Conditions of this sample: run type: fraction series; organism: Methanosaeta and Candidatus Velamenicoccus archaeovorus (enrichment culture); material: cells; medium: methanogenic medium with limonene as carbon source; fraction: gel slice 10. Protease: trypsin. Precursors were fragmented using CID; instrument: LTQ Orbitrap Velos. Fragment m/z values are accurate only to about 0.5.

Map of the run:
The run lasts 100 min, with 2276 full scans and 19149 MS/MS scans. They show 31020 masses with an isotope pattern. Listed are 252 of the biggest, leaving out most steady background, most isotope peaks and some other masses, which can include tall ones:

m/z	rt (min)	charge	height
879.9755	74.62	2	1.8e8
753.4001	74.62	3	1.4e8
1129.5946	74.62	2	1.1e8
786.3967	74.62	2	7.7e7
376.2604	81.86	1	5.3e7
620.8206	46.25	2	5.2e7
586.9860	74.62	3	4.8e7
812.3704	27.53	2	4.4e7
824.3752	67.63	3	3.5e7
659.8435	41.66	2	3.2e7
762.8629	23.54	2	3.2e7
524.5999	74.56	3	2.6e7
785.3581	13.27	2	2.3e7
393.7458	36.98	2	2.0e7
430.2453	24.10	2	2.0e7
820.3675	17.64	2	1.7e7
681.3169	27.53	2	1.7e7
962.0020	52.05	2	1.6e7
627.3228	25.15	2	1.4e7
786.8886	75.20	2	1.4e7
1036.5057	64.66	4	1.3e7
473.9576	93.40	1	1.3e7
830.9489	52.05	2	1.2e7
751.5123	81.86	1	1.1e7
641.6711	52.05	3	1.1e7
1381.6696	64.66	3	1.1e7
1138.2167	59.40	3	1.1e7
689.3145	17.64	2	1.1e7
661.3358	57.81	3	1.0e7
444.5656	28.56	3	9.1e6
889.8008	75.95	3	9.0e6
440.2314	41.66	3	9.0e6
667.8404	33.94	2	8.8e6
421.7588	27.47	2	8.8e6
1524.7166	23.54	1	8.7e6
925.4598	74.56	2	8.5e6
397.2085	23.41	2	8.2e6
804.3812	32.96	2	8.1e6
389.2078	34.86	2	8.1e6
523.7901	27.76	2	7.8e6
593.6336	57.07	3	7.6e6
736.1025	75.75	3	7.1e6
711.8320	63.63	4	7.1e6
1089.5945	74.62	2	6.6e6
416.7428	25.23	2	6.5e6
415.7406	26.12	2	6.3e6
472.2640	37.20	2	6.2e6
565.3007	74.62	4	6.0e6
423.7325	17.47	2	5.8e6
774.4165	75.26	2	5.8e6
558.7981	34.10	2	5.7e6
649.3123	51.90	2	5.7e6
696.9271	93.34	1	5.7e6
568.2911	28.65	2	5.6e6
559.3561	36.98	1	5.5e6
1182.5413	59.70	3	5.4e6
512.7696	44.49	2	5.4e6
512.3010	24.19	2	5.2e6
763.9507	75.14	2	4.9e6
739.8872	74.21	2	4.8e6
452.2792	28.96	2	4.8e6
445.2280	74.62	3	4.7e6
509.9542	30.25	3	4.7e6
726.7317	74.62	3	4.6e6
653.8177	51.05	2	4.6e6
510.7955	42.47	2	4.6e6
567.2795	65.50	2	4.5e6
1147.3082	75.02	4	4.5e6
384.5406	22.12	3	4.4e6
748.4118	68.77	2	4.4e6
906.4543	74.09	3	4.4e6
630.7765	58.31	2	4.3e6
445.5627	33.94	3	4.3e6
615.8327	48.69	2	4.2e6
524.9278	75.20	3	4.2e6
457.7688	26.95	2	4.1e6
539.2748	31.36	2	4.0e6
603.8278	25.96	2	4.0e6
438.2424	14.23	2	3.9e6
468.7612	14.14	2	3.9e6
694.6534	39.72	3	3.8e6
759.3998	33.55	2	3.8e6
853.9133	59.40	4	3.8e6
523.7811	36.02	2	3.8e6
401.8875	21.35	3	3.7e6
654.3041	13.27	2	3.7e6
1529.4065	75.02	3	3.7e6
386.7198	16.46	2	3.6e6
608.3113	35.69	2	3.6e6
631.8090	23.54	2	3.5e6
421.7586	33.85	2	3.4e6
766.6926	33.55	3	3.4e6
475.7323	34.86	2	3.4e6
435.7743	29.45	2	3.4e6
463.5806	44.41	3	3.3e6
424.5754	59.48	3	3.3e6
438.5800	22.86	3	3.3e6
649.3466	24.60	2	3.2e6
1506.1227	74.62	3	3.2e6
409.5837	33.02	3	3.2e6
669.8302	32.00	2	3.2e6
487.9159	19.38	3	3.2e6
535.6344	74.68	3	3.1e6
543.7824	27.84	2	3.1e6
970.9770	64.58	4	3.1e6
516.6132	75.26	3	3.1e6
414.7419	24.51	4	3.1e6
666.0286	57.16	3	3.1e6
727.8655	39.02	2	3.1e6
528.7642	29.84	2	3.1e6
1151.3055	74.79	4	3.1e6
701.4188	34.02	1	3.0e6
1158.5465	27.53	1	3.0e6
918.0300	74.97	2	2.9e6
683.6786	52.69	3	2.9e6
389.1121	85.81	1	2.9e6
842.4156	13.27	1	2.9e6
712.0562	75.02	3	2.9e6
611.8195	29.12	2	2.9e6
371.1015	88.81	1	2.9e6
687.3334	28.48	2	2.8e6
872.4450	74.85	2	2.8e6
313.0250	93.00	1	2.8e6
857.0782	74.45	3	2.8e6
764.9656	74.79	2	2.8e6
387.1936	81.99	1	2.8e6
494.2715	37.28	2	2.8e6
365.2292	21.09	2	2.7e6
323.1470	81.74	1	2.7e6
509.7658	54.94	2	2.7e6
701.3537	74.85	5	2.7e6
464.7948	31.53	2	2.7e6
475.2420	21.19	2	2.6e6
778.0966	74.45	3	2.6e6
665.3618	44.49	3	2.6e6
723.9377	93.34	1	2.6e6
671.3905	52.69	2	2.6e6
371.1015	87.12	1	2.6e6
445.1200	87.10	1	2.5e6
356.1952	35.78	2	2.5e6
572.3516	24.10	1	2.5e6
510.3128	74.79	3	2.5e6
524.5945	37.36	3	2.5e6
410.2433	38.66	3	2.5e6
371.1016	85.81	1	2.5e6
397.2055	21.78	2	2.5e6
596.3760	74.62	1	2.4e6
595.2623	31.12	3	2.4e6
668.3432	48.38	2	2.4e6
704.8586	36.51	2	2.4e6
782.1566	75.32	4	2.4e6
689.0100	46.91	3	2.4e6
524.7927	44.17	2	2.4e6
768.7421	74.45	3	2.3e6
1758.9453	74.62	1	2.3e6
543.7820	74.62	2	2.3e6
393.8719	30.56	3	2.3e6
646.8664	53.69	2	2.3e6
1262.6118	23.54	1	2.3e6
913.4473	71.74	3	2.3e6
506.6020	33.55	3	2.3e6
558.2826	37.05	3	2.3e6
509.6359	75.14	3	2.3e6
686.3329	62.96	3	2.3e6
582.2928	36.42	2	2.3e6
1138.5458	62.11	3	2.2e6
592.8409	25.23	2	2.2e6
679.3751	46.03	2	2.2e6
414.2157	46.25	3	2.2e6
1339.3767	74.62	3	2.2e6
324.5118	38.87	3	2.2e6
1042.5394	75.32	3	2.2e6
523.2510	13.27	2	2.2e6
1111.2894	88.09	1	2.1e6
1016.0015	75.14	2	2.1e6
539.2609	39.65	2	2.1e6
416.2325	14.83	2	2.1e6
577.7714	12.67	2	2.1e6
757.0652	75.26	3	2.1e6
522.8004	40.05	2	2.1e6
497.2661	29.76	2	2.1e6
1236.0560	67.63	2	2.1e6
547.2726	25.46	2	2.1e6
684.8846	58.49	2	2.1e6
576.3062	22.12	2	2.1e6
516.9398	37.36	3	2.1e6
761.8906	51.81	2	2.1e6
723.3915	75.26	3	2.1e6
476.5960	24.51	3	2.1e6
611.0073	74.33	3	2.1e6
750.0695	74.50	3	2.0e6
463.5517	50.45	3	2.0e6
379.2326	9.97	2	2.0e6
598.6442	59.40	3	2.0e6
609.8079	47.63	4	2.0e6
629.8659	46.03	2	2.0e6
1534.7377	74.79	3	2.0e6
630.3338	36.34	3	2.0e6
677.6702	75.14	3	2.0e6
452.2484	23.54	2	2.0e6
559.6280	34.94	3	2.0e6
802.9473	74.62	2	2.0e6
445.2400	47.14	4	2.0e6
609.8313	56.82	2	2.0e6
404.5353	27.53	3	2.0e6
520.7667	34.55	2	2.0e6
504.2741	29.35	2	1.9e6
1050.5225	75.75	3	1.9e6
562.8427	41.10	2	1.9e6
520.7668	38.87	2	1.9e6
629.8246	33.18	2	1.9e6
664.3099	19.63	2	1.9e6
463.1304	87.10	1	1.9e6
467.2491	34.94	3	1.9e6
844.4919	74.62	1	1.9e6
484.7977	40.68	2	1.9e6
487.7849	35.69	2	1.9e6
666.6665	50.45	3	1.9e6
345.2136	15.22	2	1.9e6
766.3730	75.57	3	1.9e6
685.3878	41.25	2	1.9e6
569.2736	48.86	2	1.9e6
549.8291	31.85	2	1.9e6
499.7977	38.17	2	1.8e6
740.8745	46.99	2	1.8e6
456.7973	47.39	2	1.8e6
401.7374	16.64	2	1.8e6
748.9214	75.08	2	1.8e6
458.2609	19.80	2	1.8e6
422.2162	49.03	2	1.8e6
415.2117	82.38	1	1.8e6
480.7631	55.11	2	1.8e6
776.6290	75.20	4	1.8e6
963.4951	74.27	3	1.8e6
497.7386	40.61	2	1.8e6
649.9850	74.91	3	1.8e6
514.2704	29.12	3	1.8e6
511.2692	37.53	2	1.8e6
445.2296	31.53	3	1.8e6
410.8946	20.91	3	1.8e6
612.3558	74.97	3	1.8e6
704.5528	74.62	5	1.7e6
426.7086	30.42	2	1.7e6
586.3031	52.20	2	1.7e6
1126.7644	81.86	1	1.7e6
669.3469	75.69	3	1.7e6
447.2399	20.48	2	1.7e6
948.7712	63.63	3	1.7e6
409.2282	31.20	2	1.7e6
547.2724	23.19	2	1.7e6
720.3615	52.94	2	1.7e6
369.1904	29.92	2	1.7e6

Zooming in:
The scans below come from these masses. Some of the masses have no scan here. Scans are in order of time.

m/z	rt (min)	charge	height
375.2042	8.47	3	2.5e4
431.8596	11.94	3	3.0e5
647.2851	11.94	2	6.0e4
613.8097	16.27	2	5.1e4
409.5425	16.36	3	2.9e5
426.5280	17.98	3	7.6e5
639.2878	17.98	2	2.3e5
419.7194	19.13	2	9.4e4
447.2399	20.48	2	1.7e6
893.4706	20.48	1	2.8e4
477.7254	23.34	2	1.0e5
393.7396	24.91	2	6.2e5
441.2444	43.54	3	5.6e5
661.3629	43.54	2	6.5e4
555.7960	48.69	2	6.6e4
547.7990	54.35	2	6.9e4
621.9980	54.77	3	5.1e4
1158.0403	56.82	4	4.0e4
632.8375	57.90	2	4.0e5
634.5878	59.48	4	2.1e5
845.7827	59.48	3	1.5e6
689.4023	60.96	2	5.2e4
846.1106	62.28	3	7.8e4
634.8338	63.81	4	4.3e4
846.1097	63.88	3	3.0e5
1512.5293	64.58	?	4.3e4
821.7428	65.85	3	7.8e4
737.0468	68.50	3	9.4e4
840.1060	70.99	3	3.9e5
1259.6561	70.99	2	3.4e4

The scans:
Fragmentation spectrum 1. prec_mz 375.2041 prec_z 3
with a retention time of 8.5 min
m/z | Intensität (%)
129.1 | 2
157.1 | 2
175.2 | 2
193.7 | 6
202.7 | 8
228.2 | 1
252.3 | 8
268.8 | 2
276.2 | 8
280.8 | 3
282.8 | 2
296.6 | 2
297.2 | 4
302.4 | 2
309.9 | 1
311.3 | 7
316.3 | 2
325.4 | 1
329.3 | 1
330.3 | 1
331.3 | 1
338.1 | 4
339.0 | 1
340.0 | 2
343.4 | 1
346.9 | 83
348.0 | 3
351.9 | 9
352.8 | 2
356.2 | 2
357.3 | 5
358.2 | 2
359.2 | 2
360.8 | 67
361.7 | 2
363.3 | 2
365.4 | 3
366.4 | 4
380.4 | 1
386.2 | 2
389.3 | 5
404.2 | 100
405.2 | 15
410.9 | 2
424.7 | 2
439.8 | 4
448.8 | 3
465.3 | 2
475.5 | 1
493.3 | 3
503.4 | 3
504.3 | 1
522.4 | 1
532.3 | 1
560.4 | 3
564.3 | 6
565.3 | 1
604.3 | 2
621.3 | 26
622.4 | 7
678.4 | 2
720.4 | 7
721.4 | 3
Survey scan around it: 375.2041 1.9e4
Proposed peptides: {"VQHGAAGVGATR": "confident, 99%"}
Annotation:
m/z 175.2: y1
m/z 252.3: y5 2+
m/z 276.2: y2
m/z 280.8: y6 2+
m/z 311.3: b7 2+
m/z 316.3: y7 2+
m/z 351.9: y8 2+ or b8-H2O 2+
m/z 360.8: b8 2+
m/z 386.2: y4-H2O
m/z 389.3: b9 2+
m/z 404.2: y4
m/z 448.8: y10 2+
m/z 493.3: b5
m/z 503.4: y5
m/z 504.3: y5 iso1
m/z 560.4: y6
m/z 564.3: b6
m/z 565.3: b6 iso1
m/z 621.3: b7
m/z 622.4: b7 iso1
m/z 720.4: b8
m/z 721.4: b8 iso1

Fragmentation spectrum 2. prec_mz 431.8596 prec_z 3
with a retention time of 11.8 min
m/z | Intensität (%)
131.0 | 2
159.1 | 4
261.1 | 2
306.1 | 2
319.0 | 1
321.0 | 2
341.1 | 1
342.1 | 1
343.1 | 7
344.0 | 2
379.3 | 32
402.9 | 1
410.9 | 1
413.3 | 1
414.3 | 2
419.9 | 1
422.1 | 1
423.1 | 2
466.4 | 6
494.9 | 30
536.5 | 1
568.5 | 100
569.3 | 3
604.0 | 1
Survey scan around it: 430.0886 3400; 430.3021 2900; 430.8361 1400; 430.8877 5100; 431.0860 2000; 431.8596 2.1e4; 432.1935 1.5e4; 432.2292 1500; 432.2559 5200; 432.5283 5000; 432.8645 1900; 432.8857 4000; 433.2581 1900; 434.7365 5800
Proposed peptides: {"SAFGGESQAHM[Oxidation]R": "fairly confident, 90%"}
Annotation:
m/z 131.0: a2
m/z 159.1: b2
m/z 306.1: b3
m/z 379.3: y10 3+
m/z 466.4: y8 2+
m/z 494.9: y9 2+
m/z 568.5: y10 2+

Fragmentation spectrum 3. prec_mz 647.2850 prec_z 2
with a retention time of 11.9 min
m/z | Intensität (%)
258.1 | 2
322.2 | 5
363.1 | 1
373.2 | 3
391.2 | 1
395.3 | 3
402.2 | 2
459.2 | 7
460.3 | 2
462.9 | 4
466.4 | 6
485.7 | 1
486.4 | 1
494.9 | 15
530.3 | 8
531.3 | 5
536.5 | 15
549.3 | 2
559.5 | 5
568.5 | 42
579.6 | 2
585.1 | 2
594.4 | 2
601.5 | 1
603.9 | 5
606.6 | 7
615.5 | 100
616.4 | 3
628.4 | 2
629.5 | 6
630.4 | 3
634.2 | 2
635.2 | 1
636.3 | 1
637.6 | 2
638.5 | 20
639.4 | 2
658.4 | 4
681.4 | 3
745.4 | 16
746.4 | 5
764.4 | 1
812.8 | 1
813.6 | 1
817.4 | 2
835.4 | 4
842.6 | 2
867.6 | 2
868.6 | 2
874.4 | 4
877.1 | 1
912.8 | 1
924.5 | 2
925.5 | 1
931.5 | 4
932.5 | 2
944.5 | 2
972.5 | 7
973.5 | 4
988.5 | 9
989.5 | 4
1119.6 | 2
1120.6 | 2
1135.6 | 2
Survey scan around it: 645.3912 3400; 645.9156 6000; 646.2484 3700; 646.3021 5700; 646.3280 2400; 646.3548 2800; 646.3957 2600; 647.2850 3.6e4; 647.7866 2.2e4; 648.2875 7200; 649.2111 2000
Same neutral mass as scan 2, in a different charge state and at about the same time. Shared peaks include scan 2's y8 2+, y9 2+ and y10 2+.
Proposed peptides: {"SAFGGESQAHM[Oxidation]R": "confident, 99%"}
Annotation:
m/z 322.2: y2
m/z 373.2: y6 2+
m/z 459.2: y3
m/z 460.3: y3 iso1
m/z 466.4: y8 2+
m/z 494.9: y9 2+
m/z 530.3: y4
m/z 549.3: b6
m/z 568.5: y10 2+
m/z 603.9: y11 2+
m/z 638.5: precursor-H2O 2+
m/z 658.4: y5
m/z 745.4: y6
m/z 764.4: b8
m/z 835.4: b9
m/z 874.4: y7
m/z 931.5: y8
m/z 932.5: y8 iso1
m/z 972.5: b10
m/z 973.5: b10 iso1
m/z 988.5: y9
m/z 989.5: y9 iso1

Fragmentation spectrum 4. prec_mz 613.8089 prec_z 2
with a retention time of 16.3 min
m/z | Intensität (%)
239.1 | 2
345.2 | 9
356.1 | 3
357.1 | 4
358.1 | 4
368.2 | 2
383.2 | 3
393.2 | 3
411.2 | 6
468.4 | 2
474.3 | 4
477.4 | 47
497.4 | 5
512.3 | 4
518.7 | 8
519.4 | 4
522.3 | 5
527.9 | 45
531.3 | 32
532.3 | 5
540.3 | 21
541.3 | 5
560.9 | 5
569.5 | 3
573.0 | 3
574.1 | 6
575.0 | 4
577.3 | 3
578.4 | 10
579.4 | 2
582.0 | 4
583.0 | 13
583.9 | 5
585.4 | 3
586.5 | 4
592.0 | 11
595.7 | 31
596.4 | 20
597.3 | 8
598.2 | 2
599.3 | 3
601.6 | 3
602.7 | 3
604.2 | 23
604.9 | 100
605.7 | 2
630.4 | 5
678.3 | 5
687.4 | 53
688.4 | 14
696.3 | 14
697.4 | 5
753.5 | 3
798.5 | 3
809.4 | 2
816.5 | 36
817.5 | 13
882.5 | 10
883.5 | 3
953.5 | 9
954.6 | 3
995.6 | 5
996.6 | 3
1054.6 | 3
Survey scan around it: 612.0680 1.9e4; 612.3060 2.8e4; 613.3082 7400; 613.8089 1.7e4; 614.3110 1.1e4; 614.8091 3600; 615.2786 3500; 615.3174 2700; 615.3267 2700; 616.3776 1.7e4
Proposed peptides: {"ATTHEGVGEIGR": "confident, 99%"}
Annotation:
m/z 345.2: y3
m/z 383.2: a4
m/z 393.2: b4-H2O
m/z 411.2: b4
m/z 474.3: y4
m/z 477.4: y9 2+
m/z 512.3: a5
m/z 518.7: y10-H2O 2+
m/z 522.3: b5-H2O
m/z 527.9: y10 2+
m/z 531.3: y5
m/z 532.3: y5 iso1
m/z 540.3: b5
m/z 541.3: b5 iso1
m/z 578.4: y11 2+
m/z 604.9: precursor-H2O 2+
m/z 630.4: y6
m/z 678.3: b7-H2O
m/z 687.4: y7
m/z 688.4: y7 iso1
m/z 696.3: b7
m/z 697.4: b7 iso1
m/z 753.5: b8
m/z 798.5: y8-H2O
m/z 816.5: y8
m/z 817.5: y8 iso1
m/z 882.5: b9
m/z 883.5: b9 iso1
m/z 953.5: y9
m/z 954.6: y9 iso1
m/z 995.6: b10
m/z 996.6: b10 iso1
m/z 1054.6: y10

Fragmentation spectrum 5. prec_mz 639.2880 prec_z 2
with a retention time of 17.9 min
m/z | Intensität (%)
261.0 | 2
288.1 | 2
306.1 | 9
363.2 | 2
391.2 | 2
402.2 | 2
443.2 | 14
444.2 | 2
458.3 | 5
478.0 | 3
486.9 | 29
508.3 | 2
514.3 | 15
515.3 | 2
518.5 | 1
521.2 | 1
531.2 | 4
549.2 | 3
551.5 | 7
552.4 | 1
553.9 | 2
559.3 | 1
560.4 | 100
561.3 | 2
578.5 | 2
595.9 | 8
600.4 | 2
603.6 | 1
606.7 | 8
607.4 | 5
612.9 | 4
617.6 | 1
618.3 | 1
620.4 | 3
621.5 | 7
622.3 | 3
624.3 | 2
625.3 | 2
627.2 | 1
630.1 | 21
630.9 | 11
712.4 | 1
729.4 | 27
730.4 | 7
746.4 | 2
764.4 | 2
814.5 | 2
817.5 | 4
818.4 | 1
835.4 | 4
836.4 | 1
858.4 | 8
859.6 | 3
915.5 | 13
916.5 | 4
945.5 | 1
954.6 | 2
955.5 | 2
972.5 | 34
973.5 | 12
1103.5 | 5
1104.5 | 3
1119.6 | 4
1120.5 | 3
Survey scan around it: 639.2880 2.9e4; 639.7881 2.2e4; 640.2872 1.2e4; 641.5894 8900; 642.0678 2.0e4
Compared with scan 3, this peptide measures about 15.99 Da lighter. Shared peaks include that scan's b6, b8 and b9. Shifted by that mass: that scan's y3 to 443.2, y4 to 514.3, y6 to 729.4, y7 to 858.4, y8 to 915.5.
Proposed peptides: {"SAFGGESQAHMR": "confident, 99%"}
Annotation:
m/z 306.1: y2 or b3
m/z 363.2: b4
m/z 443.2: y3
m/z 444.2: y3 iso1
m/z 458.3: y8 2+
m/z 486.9: y9 2+ or b10 2+
m/z 514.3: y4
m/z 515.3: y4 iso1
m/z 531.2: b6-H2O
m/z 549.2: b6
m/z 560.4: y10 2+
m/z 595.9: y11 2+
m/z 625.3: y5-NH3
m/z 630.1: precursor-H2O 2+
m/z 729.4: y6
m/z 730.4: y6 iso1
m/z 764.4: b8
m/z 817.5: b9-H2O
m/z 835.4: b9
m/z 836.4: b9 iso1
m/z 858.4: y7
m/z 859.6: y7 iso1
m/z 915.5: y8
m/z 916.5: y8 iso1
m/z 972.5: y9
m/z 973.5: y9 iso1
m/z 1103.5: b11
m/z 1104.5: b11 iso1
m/z 1119.6: y10
m/z 1120.5: y10 iso1

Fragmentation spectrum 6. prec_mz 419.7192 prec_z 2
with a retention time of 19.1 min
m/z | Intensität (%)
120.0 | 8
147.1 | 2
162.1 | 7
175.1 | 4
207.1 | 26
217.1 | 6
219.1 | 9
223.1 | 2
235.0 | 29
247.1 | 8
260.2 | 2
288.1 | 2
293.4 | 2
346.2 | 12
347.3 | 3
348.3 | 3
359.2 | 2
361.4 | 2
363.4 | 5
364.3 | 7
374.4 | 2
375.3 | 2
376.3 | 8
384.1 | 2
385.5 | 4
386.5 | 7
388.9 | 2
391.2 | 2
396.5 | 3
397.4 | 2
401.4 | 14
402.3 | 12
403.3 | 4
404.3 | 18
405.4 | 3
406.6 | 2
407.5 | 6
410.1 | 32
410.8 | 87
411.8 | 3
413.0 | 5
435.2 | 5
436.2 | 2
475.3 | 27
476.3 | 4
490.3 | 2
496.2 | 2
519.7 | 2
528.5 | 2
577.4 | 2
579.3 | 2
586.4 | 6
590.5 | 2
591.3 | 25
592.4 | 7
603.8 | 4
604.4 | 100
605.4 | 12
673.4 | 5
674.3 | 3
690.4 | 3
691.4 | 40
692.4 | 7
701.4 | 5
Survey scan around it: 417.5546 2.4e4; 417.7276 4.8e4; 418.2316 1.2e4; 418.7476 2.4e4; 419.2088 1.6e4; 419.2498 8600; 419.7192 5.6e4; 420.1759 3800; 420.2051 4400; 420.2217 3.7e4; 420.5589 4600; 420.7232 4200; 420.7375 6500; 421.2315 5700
Proposed peptides: {"FSEAGSLK": "confident, 99%"}
Annotation:
m/z 207.1: a2
m/z 217.1: b2-H2O
m/z 235.0: b2
m/z 260.2: y2
m/z 346.2: b3-H2O
m/z 364.3: b3
m/z 404.3: y4
m/z 405.4: y4 iso1
m/z 410.8: precursor-H2O 2+
m/z 435.2: b4
m/z 436.2: b4 iso1
m/z 475.3: y5
m/z 476.3: y5 iso1
m/z 579.3: b6
m/z 586.4: y6-H2O
m/z 604.4: y6
m/z 605.4: y6 iso1
m/z 673.4: y7-H2O
m/z 691.4: y7
m/z 692.4: b7

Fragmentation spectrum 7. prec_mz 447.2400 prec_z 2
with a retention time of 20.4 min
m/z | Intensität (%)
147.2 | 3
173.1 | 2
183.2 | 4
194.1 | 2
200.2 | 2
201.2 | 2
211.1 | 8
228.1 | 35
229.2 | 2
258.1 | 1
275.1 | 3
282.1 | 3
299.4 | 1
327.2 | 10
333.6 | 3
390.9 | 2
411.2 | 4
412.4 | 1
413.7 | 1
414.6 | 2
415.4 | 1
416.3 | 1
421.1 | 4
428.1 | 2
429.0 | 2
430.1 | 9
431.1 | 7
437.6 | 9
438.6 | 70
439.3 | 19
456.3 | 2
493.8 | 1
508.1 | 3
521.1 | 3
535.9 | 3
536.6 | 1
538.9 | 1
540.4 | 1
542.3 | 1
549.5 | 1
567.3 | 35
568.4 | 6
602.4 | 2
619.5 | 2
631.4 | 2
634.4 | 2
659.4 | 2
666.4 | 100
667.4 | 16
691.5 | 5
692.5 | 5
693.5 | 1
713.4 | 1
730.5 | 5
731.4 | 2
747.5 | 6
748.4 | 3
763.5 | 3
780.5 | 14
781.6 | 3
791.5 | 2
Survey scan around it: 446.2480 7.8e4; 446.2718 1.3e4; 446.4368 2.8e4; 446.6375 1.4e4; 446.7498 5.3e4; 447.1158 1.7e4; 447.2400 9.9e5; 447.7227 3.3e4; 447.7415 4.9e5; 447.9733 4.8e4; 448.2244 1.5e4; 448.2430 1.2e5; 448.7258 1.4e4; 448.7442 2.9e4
Proposed peptides: {"LNVEYQK": "confident, 99%"}
Annotation:
m/z 147.2: y1
m/z 200.2: a2
m/z 211.1: b2-NH3
m/z 228.1: b2
m/z 327.2: b3
m/z 438.6: precursor-H2O 2+
m/z 439.3: b4-NH3
m/z 567.3: y4
m/z 568.4: y4 iso1
m/z 619.5: b5
m/z 666.4: y5
m/z 667.4: y5 iso1
m/z 730.5: b6-NH3
m/z 731.4: b6-NH3 iso1
m/z 747.5: b6
m/z 748.4: b6 iso1
m/z 763.5: y6-NH3
m/z 780.5: y6
m/z 781.6: y6 iso1

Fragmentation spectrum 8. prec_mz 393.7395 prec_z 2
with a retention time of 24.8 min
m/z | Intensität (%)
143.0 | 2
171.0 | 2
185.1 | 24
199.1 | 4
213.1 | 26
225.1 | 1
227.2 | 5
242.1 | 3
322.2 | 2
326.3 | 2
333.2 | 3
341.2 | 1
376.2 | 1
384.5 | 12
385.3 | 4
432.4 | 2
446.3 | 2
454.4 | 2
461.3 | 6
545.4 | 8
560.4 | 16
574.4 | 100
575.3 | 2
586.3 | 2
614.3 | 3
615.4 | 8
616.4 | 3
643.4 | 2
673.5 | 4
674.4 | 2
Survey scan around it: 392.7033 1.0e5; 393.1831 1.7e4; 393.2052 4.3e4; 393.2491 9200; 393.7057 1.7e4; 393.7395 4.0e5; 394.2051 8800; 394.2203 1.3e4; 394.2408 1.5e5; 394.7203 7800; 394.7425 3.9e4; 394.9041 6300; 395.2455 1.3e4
Proposed peptides: {"LVIDAAGK": "tentative, 60%"}
Annotation:
m/z 185.1: a2
m/z 213.1: b2
m/z 384.5: precursor-H2O 2+
m/z 461.3: y5
m/z 574.4: y6
m/z 575.3: y6 iso1
m/z 673.5: y7
m/z 674.4: y7 iso1

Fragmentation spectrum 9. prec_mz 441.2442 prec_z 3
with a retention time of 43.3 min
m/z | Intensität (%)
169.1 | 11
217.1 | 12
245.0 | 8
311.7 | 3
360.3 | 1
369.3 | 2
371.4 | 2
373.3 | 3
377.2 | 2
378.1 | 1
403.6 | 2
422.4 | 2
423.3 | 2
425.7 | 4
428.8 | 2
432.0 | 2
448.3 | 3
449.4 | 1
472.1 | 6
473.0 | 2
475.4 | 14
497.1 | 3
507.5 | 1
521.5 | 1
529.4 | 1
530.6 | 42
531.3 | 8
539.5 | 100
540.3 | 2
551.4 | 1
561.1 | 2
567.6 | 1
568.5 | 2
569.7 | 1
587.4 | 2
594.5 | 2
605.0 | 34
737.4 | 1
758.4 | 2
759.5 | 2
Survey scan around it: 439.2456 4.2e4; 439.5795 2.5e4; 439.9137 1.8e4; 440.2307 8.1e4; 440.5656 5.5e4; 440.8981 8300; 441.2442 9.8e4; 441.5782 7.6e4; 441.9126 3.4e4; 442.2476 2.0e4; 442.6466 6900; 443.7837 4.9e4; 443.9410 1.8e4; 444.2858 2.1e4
Proposed peptides: {"LMQVLDAEKFK": "confident, 99%"}
Annotation:
m/z 217.1: a2
m/z 245.0: b2
m/z 311.7: y5 2+
m/z 373.3: b3
m/z 377.2: b7-H2O 2+
m/z 425.7: y7 2+
m/z 472.1: b4
m/z 473.0: b4 iso1
m/z 475.4: y8 2+
m/z 539.5: y9 2+
m/z 605.0: y10 2+

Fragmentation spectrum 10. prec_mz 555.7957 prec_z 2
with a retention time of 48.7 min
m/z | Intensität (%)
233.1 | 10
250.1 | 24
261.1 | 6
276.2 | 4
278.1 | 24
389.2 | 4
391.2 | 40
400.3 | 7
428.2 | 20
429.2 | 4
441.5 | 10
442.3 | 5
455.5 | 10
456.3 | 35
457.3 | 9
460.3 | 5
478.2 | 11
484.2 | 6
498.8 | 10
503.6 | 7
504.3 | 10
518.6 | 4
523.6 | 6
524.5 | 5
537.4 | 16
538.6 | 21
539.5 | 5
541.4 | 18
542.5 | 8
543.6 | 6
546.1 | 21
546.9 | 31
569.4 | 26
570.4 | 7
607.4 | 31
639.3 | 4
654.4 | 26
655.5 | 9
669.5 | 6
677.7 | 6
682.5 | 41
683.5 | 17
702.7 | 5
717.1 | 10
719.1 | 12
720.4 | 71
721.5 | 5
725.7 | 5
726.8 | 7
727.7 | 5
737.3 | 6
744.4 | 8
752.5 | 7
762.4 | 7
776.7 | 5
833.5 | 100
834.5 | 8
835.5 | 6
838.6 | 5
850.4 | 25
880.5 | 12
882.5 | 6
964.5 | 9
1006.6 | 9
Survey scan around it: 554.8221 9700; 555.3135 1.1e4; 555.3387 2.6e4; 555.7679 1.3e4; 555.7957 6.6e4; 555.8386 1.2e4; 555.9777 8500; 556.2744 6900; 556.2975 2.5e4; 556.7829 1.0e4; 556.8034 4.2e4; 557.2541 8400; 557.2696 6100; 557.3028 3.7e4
Proposed peptides: {"NYLIM[Oxidation]ALEK": "confident, 99%"}
Annotation:
m/z 250.1: a2
m/z 261.1: b2-NH3
m/z 276.2: y2
m/z 278.1: b2
m/z 389.2: y3
m/z 391.2: b3
m/z 460.3: y4
m/z 498.8: y8 2+
m/z 504.3: b4
m/z 546.9: precursor-H2O 2+
m/z 607.4: y5
m/z 720.4: y6
m/z 721.5: y6 iso1
m/z 833.5: y7
m/z 834.5: y7 iso1
m/z 835.5: b7
m/z 964.5: b8

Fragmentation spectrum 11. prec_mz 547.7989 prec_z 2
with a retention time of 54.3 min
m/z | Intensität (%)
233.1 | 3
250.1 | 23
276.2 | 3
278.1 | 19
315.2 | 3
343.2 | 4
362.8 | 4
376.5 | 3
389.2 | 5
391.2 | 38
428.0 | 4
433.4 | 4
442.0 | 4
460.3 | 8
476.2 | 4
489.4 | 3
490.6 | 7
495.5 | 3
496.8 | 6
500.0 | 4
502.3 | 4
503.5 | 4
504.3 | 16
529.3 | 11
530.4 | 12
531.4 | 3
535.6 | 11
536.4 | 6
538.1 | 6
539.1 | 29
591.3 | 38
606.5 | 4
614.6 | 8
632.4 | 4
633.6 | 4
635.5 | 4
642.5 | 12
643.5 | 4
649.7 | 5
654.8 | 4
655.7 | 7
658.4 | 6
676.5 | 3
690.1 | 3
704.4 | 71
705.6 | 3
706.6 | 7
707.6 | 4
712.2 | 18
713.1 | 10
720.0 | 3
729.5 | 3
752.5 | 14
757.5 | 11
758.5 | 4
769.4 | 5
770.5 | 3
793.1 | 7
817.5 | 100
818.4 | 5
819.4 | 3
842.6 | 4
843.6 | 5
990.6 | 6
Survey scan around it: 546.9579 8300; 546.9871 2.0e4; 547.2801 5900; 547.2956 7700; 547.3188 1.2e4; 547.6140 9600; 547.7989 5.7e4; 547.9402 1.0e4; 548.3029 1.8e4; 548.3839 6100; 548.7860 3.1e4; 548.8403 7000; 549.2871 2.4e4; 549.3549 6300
Against scan 10, this peptide measures about 15.99 Da lighter. The peaks in common include scan 10's b2, b3, b4, y2, y3 and y4. Moved by the same mass: that scan's y5 to 591.3, y6 to 704.4, y7 to 817.5.
Proposed peptides: {"NYLIMALEK": "confident, 99%"}
Annotation:
m/z 250.1: a2
m/z 276.2: y2
m/z 278.1: b2
m/z 389.2: y3
m/z 391.2: b3
m/z 460.3: y4
m/z 504.3: b4
m/z 539.1: precursor-H2O 2+
m/z 591.3: y5
m/z 635.5: b5
m/z 704.4: y6
m/z 705.6: y6 iso1
m/z 817.5: y7
m/z 818.4: y7 iso1

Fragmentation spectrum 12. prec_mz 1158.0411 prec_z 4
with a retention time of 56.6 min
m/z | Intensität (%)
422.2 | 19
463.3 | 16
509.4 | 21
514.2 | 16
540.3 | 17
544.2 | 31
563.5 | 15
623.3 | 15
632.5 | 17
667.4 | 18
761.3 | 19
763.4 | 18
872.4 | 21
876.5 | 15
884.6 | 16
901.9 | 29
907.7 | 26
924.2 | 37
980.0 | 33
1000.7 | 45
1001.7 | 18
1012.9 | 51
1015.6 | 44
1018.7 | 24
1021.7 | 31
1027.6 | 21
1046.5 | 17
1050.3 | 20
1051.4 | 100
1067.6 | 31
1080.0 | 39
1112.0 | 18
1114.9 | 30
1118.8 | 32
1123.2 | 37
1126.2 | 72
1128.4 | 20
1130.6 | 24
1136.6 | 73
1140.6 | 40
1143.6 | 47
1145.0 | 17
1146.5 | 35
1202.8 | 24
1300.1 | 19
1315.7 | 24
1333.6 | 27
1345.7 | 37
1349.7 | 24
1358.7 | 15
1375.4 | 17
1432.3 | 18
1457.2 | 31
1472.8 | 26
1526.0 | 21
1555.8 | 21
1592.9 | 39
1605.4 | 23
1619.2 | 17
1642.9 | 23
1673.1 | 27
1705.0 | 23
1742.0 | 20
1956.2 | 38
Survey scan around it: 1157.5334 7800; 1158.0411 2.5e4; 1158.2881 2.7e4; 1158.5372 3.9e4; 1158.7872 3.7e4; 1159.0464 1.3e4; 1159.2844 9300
Proposed peptides: unidentified

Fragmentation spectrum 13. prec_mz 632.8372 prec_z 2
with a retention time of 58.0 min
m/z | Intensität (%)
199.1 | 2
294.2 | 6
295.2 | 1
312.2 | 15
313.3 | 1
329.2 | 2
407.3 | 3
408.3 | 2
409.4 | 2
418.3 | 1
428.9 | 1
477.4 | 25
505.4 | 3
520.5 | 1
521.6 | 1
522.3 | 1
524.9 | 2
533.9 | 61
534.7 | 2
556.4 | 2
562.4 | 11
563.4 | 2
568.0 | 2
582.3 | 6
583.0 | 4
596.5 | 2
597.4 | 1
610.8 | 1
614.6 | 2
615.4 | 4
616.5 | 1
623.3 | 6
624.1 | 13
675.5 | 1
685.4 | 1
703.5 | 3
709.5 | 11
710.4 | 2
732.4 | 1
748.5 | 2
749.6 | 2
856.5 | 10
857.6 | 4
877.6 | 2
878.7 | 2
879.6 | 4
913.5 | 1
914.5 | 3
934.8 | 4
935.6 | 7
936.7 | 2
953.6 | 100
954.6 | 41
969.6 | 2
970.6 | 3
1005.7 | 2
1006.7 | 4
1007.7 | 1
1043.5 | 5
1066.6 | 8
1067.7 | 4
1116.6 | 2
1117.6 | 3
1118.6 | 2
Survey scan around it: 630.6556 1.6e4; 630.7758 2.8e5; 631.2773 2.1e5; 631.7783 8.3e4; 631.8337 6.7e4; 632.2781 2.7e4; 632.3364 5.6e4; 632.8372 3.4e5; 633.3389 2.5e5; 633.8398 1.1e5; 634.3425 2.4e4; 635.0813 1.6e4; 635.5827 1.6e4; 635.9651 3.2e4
Proposed peptides: {"TPLPFFGSSVGR": "confident, 99%"}
Annotation:
m/z 199.1: b2
m/z 294.2: b3-H2O
m/z 312.2: b3
m/z 477.4: y9 2+
m/z 505.4: y5
m/z 533.9: y10 2+
m/z 562.4: y6
m/z 563.4: y6 iso1
m/z 582.3: y11 2+
m/z 624.1: precursor-H2O 2+
m/z 703.5: b6
m/z 709.5: y7
m/z 710.4: y7 iso1
m/z 856.5: y8
m/z 857.6: y8 iso1
m/z 935.6: y9-H2O
m/z 936.7: y9-H2O iso1
m/z 953.6: y9
m/z 954.6: y9 iso1
m/z 1005.7: a10
m/z 1066.6: y10
m/z 1067.7: y10 iso1

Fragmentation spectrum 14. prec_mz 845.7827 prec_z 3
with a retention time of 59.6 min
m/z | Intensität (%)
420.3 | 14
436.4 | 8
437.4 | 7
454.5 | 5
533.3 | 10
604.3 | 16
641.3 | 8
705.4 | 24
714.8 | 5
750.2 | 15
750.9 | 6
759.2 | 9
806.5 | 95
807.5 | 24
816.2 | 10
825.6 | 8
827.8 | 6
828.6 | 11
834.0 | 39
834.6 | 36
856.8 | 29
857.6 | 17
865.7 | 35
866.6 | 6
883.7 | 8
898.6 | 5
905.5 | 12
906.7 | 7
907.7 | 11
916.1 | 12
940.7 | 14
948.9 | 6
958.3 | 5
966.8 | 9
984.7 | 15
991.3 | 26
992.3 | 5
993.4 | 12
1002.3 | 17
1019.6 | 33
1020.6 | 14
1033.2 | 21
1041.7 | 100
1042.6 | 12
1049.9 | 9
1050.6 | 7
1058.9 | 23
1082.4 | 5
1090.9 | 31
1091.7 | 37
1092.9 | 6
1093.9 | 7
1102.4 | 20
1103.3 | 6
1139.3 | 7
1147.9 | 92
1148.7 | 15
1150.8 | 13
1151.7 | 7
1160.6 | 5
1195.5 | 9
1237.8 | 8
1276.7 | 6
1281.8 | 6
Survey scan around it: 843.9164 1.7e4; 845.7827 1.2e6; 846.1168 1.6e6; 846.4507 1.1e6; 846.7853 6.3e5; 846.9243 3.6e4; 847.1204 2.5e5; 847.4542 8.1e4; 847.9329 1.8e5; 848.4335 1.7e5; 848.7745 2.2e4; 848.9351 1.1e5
Proposed peptides: {"QILVTTNDKVGEFANVTTALSDAK": "confident, 99%"}
Annotation:
m/z 420.3: y4
m/z 436.4: b4-H2O
m/z 533.3: y5
m/z 604.3: y6
m/z 705.4: y7
m/z 750.2: b14-H2O 2+
m/z 759.2: b14 2+
m/z 806.5: y8
m/z 807.5: y8 iso1
m/z 816.2: b15 2+
m/z 865.7: b16 2+
m/z 883.7: y17 2+
m/z 905.5: y9
m/z 916.1: b17 2+
m/z 940.7: y18 2+
m/z 966.8: b18 2+
m/z 991.3: y19 2+
m/z 1002.3: b19 2+
m/z 1019.6: y10
m/z 1020.6: y10 iso1
m/z 1041.7: y20 2+
m/z 1058.9: b20 2+
m/z 1090.9: y21 2+
m/z 1102.4: b21 2+
m/z 1147.9: y22 2+
m/z 1150.8: b22-H2O 2+
m/z 1237.8: y12

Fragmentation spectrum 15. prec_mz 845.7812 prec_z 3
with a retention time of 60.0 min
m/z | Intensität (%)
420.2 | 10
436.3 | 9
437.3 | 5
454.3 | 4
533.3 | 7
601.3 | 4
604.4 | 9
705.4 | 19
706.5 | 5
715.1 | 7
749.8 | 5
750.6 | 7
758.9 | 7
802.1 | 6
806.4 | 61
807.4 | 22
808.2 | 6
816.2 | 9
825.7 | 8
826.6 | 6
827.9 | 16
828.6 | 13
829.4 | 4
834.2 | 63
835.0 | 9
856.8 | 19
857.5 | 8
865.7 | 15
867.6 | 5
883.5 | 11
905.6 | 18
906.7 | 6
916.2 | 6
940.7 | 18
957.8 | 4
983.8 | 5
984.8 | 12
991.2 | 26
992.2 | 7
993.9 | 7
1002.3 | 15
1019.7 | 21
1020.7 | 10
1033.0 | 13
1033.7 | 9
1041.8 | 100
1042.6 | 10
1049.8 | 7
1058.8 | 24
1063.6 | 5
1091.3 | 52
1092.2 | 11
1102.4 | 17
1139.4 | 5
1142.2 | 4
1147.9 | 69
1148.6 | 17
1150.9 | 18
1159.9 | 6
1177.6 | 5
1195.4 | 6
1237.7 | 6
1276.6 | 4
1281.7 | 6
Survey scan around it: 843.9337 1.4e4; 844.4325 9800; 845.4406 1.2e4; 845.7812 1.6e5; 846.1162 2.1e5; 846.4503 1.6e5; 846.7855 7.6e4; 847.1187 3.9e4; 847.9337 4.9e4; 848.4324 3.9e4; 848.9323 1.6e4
The same precursor as scan 14 and at about the same time. Recurring here: scan 14's y10, y12, y17 2+, y18 2+, y19 2+, y20 2+, y21 2+ and y22 2+.
Proposed peptides: {"QILVTTNDKVGEFANVTTALSDAK": "confident, 99%"}
Annotation:
m/z 420.2: y4
m/z 436.3: b4-H2O
m/z 454.3: b4
m/z 533.3: y5
m/z 604.4: y6
m/z 705.4: y7
m/z 706.5: y7 iso1
m/z 758.9: b14 2+
m/z 806.4: y8
m/z 807.4: y8 iso1
m/z 816.2: b15 2+
m/z 856.8: b16-H2O 2+
m/z 865.7: b16 2+
m/z 867.6: b8-H2O
m/z 883.5: y17 2+
m/z 905.6: y9
m/z 906.7: y9 iso1
m/z 916.2: b17 2+
m/z 940.7: y18 2+
m/z 991.2: y19 2+
m/z 1002.3: b19 2+
m/z 1019.7: y10
m/z 1020.7: y10 iso1
m/z 1041.8: y20 2+
m/z 1058.8: b20 2+
m/z 1091.3: y21 2+
m/z 1102.4: b21 2+
m/z 1147.9: y22 2+
m/z 1150.9: b22-H2O 2+
m/z 1159.9: b22 2+
m/z 1237.7: y12
m/z 1281.7: b12-NH3

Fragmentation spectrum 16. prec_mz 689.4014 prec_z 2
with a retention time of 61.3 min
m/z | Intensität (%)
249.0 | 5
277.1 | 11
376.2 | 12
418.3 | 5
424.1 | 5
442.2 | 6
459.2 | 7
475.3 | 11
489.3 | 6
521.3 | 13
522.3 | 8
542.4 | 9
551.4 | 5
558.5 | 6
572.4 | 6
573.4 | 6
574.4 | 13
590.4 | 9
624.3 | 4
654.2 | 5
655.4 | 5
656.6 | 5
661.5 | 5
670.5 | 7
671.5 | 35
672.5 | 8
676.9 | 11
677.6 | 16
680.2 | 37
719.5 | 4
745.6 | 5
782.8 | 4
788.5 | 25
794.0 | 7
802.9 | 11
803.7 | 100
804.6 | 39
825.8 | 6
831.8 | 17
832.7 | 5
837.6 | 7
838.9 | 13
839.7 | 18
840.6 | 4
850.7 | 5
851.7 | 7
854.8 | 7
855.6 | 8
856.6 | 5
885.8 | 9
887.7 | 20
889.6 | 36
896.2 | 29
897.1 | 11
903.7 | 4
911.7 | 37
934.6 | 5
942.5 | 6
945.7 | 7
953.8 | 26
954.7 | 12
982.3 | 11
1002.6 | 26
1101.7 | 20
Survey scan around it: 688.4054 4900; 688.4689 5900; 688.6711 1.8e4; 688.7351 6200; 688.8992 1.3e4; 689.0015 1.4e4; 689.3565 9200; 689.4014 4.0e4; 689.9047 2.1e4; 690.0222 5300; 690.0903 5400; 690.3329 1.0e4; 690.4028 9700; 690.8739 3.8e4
Proposed peptides: {"LYVLTVDVGGTIK": "confident, 99%"}
Annotation:
m/z 277.1: b2
m/z 376.2: b3
m/z 418.3: y4
m/z 475.3: y5
m/z 489.3: b4
m/z 542.4: y11-H2O 2+
m/z 551.4: y11 2+
m/z 572.4: b5-H2O
m/z 573.4: b5-NH3
m/z 574.4: y6
m/z 590.4: b5
m/z 661.5: a6
m/z 671.5: b6-H2O
m/z 672.5: b6-H2O iso1
m/z 680.2: precursor-H2O 2+
m/z 788.5: y8
m/z 889.6: y9
m/z 903.7: b8
m/z 1002.6: y10
m/z 1101.7: y11

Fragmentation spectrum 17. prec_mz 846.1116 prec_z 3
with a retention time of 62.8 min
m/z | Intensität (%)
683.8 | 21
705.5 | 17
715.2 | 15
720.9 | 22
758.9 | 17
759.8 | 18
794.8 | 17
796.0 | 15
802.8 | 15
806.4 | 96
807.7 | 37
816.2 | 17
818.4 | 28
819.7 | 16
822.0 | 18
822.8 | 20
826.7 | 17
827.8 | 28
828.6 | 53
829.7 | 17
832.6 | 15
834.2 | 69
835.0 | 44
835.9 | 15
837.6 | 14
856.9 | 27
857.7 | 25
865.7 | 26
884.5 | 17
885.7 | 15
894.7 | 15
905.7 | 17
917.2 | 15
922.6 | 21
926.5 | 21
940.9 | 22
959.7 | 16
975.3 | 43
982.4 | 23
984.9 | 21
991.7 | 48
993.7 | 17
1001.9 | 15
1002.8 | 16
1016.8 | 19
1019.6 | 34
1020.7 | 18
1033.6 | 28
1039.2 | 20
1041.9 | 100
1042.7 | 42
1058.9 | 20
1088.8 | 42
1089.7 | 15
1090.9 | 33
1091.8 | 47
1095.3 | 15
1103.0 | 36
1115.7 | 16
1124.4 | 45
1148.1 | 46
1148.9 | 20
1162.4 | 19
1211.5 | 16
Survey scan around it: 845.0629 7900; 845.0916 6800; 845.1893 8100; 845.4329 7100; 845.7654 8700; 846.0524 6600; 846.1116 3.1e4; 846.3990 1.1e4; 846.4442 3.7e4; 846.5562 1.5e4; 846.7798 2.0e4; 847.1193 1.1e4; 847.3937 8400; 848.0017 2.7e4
Against scan 14, the neutral mass is about 0.99 Da heavier. The peaks in common include scan 14's b14 2+, y7, y8, y9, y19 2+, y20 2+ and y22 2+.
Proposed peptides: {"QILVTTNDKVGEFAN[Deamidated]VTTALSDAK": "tentative, 50%", "QILVTTN[Deamidated]DKVGEFANVTTALSDAK": "doubtful, 35%"}
The fragments leave the site open.
Annotation, assuming the first:
m/z 705.5: y7
m/z 758.9: b14 2+
m/z 806.4: y8
m/z 826.7: y16 2+
m/z 905.7: y9
m/z 991.7: y19 2+
m/z 1002.8: b19 2+
m/z 1041.9: y20 2+
m/z 1091.8: y21 2+ or y11
m/z 1103.0: b21 2+
m/z 1148.1: y22 2+

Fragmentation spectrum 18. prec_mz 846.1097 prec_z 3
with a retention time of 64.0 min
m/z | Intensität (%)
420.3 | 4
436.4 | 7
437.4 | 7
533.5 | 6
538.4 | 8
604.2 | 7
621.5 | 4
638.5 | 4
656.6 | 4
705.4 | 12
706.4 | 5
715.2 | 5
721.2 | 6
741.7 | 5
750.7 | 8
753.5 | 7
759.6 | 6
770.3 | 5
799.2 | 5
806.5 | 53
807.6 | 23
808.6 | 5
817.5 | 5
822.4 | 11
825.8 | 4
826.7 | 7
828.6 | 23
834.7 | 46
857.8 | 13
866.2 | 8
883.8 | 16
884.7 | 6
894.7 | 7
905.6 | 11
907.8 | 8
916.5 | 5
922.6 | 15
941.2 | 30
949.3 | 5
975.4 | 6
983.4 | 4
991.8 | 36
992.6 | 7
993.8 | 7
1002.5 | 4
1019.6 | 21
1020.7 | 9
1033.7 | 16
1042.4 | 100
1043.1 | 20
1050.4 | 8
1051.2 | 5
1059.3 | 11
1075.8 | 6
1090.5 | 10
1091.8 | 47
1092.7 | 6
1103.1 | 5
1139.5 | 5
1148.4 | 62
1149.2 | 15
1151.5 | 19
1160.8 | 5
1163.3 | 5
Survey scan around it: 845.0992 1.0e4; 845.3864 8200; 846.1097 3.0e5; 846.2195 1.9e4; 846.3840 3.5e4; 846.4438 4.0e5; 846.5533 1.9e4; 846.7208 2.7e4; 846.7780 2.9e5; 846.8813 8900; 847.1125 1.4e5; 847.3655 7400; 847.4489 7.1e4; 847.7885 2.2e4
Compared with scan 14, the neutral mass is about 0.98 Da heavier. Recurring here: scan 14's b20 2+, y4, y5, y7, y8, y9, y10 and y17 2+.
Proposed peptides: {"QILVTTN[Deamidated]DKVGEFANVTTALSDAK": "fairly confident, 85%"}
Annotation:
m/z 420.3: y4
m/z 436.4: b4-H2O
m/z 437.4: b4-NH3
m/z 533.5: y5
m/z 538.4: b5-NH3
m/z 638.5: b6-H2O
m/z 705.4: y7
m/z 706.4: y7 iso1
m/z 750.7: b14-H2O 2+
m/z 759.6: b14 2+
m/z 806.5: y8
m/z 807.6: y8 iso1
m/z 866.2: b16 2+
m/z 883.8: y17 2+
m/z 905.6: y9
m/z 941.2: y18 2+
m/z 991.8: y19 2+
m/z 1019.6: y10
m/z 1020.7: y10 iso1
m/z 1042.4: y20 2+
m/z 1059.3: b20 2+
m/z 1090.5: y11
m/z 1091.8: y21 2+
m/z 1148.4: y22 2+

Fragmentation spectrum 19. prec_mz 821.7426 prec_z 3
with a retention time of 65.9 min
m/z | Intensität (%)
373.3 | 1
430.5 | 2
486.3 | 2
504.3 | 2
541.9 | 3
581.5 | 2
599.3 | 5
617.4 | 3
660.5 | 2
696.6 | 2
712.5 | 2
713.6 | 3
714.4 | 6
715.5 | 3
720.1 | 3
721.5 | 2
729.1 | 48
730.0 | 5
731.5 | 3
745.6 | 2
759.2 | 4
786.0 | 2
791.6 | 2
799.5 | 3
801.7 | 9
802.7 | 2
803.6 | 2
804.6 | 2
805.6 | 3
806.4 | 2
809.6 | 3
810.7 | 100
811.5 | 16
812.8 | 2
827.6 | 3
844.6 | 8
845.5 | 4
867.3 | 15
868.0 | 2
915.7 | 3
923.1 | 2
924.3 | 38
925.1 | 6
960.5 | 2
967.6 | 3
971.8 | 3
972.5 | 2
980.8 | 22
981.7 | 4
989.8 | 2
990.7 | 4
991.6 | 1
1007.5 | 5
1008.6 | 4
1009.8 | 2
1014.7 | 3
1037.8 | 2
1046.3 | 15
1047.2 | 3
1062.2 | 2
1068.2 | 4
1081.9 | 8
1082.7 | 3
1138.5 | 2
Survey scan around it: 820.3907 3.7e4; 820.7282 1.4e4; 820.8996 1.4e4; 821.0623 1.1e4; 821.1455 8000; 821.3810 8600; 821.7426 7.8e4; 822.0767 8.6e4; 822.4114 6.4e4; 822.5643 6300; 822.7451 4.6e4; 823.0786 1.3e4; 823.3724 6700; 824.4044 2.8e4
Proposed peptides: {"TSLAMLNIYPYNN[Deamidated]GHIMVAPSR": "fairly confident, 90%"}
Annotation:
m/z 617.4: b6
m/z 713.6: b7-H2O
m/z 714.4: b7-NH3
m/z 715.5: b7-NH3 iso1
m/z 729.1: y13 2+
m/z 731.5: b7
m/z 801.7: y14-H2O 2+
m/z 810.7: y14 2+
m/z 827.6: b8-NH3
m/z 844.6: b8
m/z 845.5: b8 iso1
m/z 867.3: y15 2+
m/z 924.3: y16 2+
m/z 967.6: y9
m/z 980.8: y17 2+
m/z 990.7: b9-NH3
m/z 991.6: b9-NH3 iso1
m/z 1007.5: b9
m/z 1008.6: b9 iso1
m/z 1046.3: y18 2+
m/z 1081.9: y19 2+

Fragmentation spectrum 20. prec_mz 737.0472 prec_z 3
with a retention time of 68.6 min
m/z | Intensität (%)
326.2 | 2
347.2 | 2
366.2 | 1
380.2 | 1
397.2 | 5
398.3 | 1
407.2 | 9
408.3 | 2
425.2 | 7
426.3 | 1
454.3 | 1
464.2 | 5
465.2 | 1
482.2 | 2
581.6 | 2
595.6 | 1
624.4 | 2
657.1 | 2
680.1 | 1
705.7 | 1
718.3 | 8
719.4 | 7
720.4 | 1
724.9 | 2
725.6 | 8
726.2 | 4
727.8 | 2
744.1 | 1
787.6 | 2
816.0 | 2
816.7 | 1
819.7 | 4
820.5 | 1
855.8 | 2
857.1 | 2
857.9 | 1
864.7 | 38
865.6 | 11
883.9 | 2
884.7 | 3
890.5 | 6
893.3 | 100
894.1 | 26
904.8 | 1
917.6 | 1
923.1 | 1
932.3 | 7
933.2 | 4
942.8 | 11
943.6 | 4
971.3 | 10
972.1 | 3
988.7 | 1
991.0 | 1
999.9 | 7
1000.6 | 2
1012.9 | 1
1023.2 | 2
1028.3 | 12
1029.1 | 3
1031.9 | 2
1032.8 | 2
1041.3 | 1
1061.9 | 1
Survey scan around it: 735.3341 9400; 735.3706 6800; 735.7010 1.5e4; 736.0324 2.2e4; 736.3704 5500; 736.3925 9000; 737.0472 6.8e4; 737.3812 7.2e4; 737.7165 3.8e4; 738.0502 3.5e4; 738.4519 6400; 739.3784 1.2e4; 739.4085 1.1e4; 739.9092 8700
Proposed peptides: {"GPGGGVGPGSPVEMLADRLDLSK": "confident, 99%"}
Annotation:
m/z 326.2: b5
m/z 347.2: y3
m/z 407.2: b6-H2O
m/z 408.3: b6-H2O iso1
m/z 425.2: b6
m/z 426.3: b6 iso1
m/z 787.6: y14 2+
m/z 816.0: y15 2+
m/z 864.7: y16 2+
m/z 893.3: y17 2+
m/z 932.3: b20 2+
m/z 942.8: y18 2+
m/z 971.3: y19 2+
m/z 1028.3: y21 2+

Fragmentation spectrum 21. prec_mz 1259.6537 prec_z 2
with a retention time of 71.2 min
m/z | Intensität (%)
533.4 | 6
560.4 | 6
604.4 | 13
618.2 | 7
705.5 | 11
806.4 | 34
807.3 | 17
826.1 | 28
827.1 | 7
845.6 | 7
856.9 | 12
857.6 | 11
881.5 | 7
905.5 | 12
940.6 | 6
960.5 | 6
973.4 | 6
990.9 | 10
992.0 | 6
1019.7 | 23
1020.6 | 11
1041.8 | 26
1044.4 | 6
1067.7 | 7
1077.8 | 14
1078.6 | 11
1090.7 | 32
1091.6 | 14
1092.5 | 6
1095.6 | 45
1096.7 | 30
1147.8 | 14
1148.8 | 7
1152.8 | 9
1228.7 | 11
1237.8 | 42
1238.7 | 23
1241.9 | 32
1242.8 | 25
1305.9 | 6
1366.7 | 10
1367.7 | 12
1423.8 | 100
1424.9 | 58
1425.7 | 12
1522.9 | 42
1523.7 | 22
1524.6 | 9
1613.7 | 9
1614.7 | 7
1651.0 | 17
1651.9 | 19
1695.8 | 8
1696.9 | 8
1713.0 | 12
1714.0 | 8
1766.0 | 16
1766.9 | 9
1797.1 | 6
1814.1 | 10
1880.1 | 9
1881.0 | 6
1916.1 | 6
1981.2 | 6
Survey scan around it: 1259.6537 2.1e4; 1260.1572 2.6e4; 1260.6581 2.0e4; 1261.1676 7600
Relative to scan 15, the neutral mass is about 17.03 Da lighter. Recurring here: that scan's y7, y8, y9, y10, y12, y18 2+, y20 2+ and y22 2+.
Proposed peptides: {"[Gln->pyro-Glu]-QILVTTNDKVGEFANVTTALSDAK": "confident, 99%"}
Annotation:
m/z 533.4: y5
m/z 604.4: y6
m/z 705.5: y7
m/z 806.4: y8
m/z 807.3: y8 iso1
m/z 826.1: y16 2+
m/z 905.5: y9
m/z 940.6: y18 2+
m/z 1019.7: y10
m/z 1020.6: y10 iso1
m/z 1041.8: y20 2+
m/z 1067.7: a10
m/z 1077.8: b10-H2O
m/z 1090.7: y11
m/z 1091.6: y11 iso1
m/z 1095.6: b10
m/z 1096.7: b10 iso1
m/z 1147.8: y22 2+
m/z 1152.8: b11
m/z 1237.8: y12
m/z 1238.7: y12 iso1
m/z 1366.7: y13
m/z 1423.8: y14
m/z 1424.9: y14 iso1
m/z 1522.9: y15
m/z 1523.7: y15 iso1
m/z 1651.0: y16
m/z 1651.9: y16 iso1
m/z 1695.8: b16-NH3
m/z 1696.9: b16-NH3 iso1
m/z 1713.0: b16
m/z 1714.0: b16 iso1
m/z 1766.0: y17
m/z 1766.9: y17 iso1
m/z 1797.1: b17-NH3
m/z 1814.1: b17
m/z 1880.1: y18
m/z 1881.0: y18 iso1
m/z 1981.2: y19

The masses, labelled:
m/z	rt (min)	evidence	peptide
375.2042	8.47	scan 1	VQHGAAGVGATR
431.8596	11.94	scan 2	SAFGGESQAHM[Oxidation]R
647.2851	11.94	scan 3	SAFGGESQAHM[Oxidation]R
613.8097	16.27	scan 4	ATTHEGVGEIGR
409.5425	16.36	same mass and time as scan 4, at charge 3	ATTHEGVGEIGR
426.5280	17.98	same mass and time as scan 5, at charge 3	SAFGGESQAHMR
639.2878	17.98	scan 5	SAFGGESQAHMR
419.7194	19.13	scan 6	FSEAGSLK
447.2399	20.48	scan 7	LNVEYQK
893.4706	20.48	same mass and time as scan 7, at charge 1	LNVEYQK
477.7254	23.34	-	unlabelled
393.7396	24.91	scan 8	LVIDAAGK (uncertain)
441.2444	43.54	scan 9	LMQVLDAEKFK
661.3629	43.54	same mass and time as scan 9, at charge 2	LMQVLDAEKFK
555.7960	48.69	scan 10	NYLIM[Oxidation]ALEK
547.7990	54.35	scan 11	NYLIMALEK
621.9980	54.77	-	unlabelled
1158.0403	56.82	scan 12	unlabelled
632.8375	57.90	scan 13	TPLPFFGSSVGR
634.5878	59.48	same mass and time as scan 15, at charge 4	QILVTTNDKVGEFANVTTALSDAK
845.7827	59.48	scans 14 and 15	QILVTTNDKVGEFANVTTALSDAK
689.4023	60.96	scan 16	LYVLTVDVGGTIK
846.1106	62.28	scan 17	QILVTTNDKVGEFAN[Deamidated]VTTALSDAK (site uncertain)
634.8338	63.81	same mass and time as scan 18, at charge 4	QILVTTN[Deamidated]DKVGEFANVTTALSDAK
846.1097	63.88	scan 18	QILVTTN[Deamidated]DKVGEFANVTTALSDAK
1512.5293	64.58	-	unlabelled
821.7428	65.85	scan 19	TSLAMLNIYPYNN[Deamidated]GHIMVAPSR
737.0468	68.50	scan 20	GPGGGVGPGSPVEMLADRLDLSK
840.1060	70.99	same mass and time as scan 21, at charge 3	[Gln->pyro-Glu]-QILVTTNDKVGEFANVTTALSDAK
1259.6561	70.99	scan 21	[Gln->pyro-Glu]-QILVTTNDKVGEFANVTTALSDAK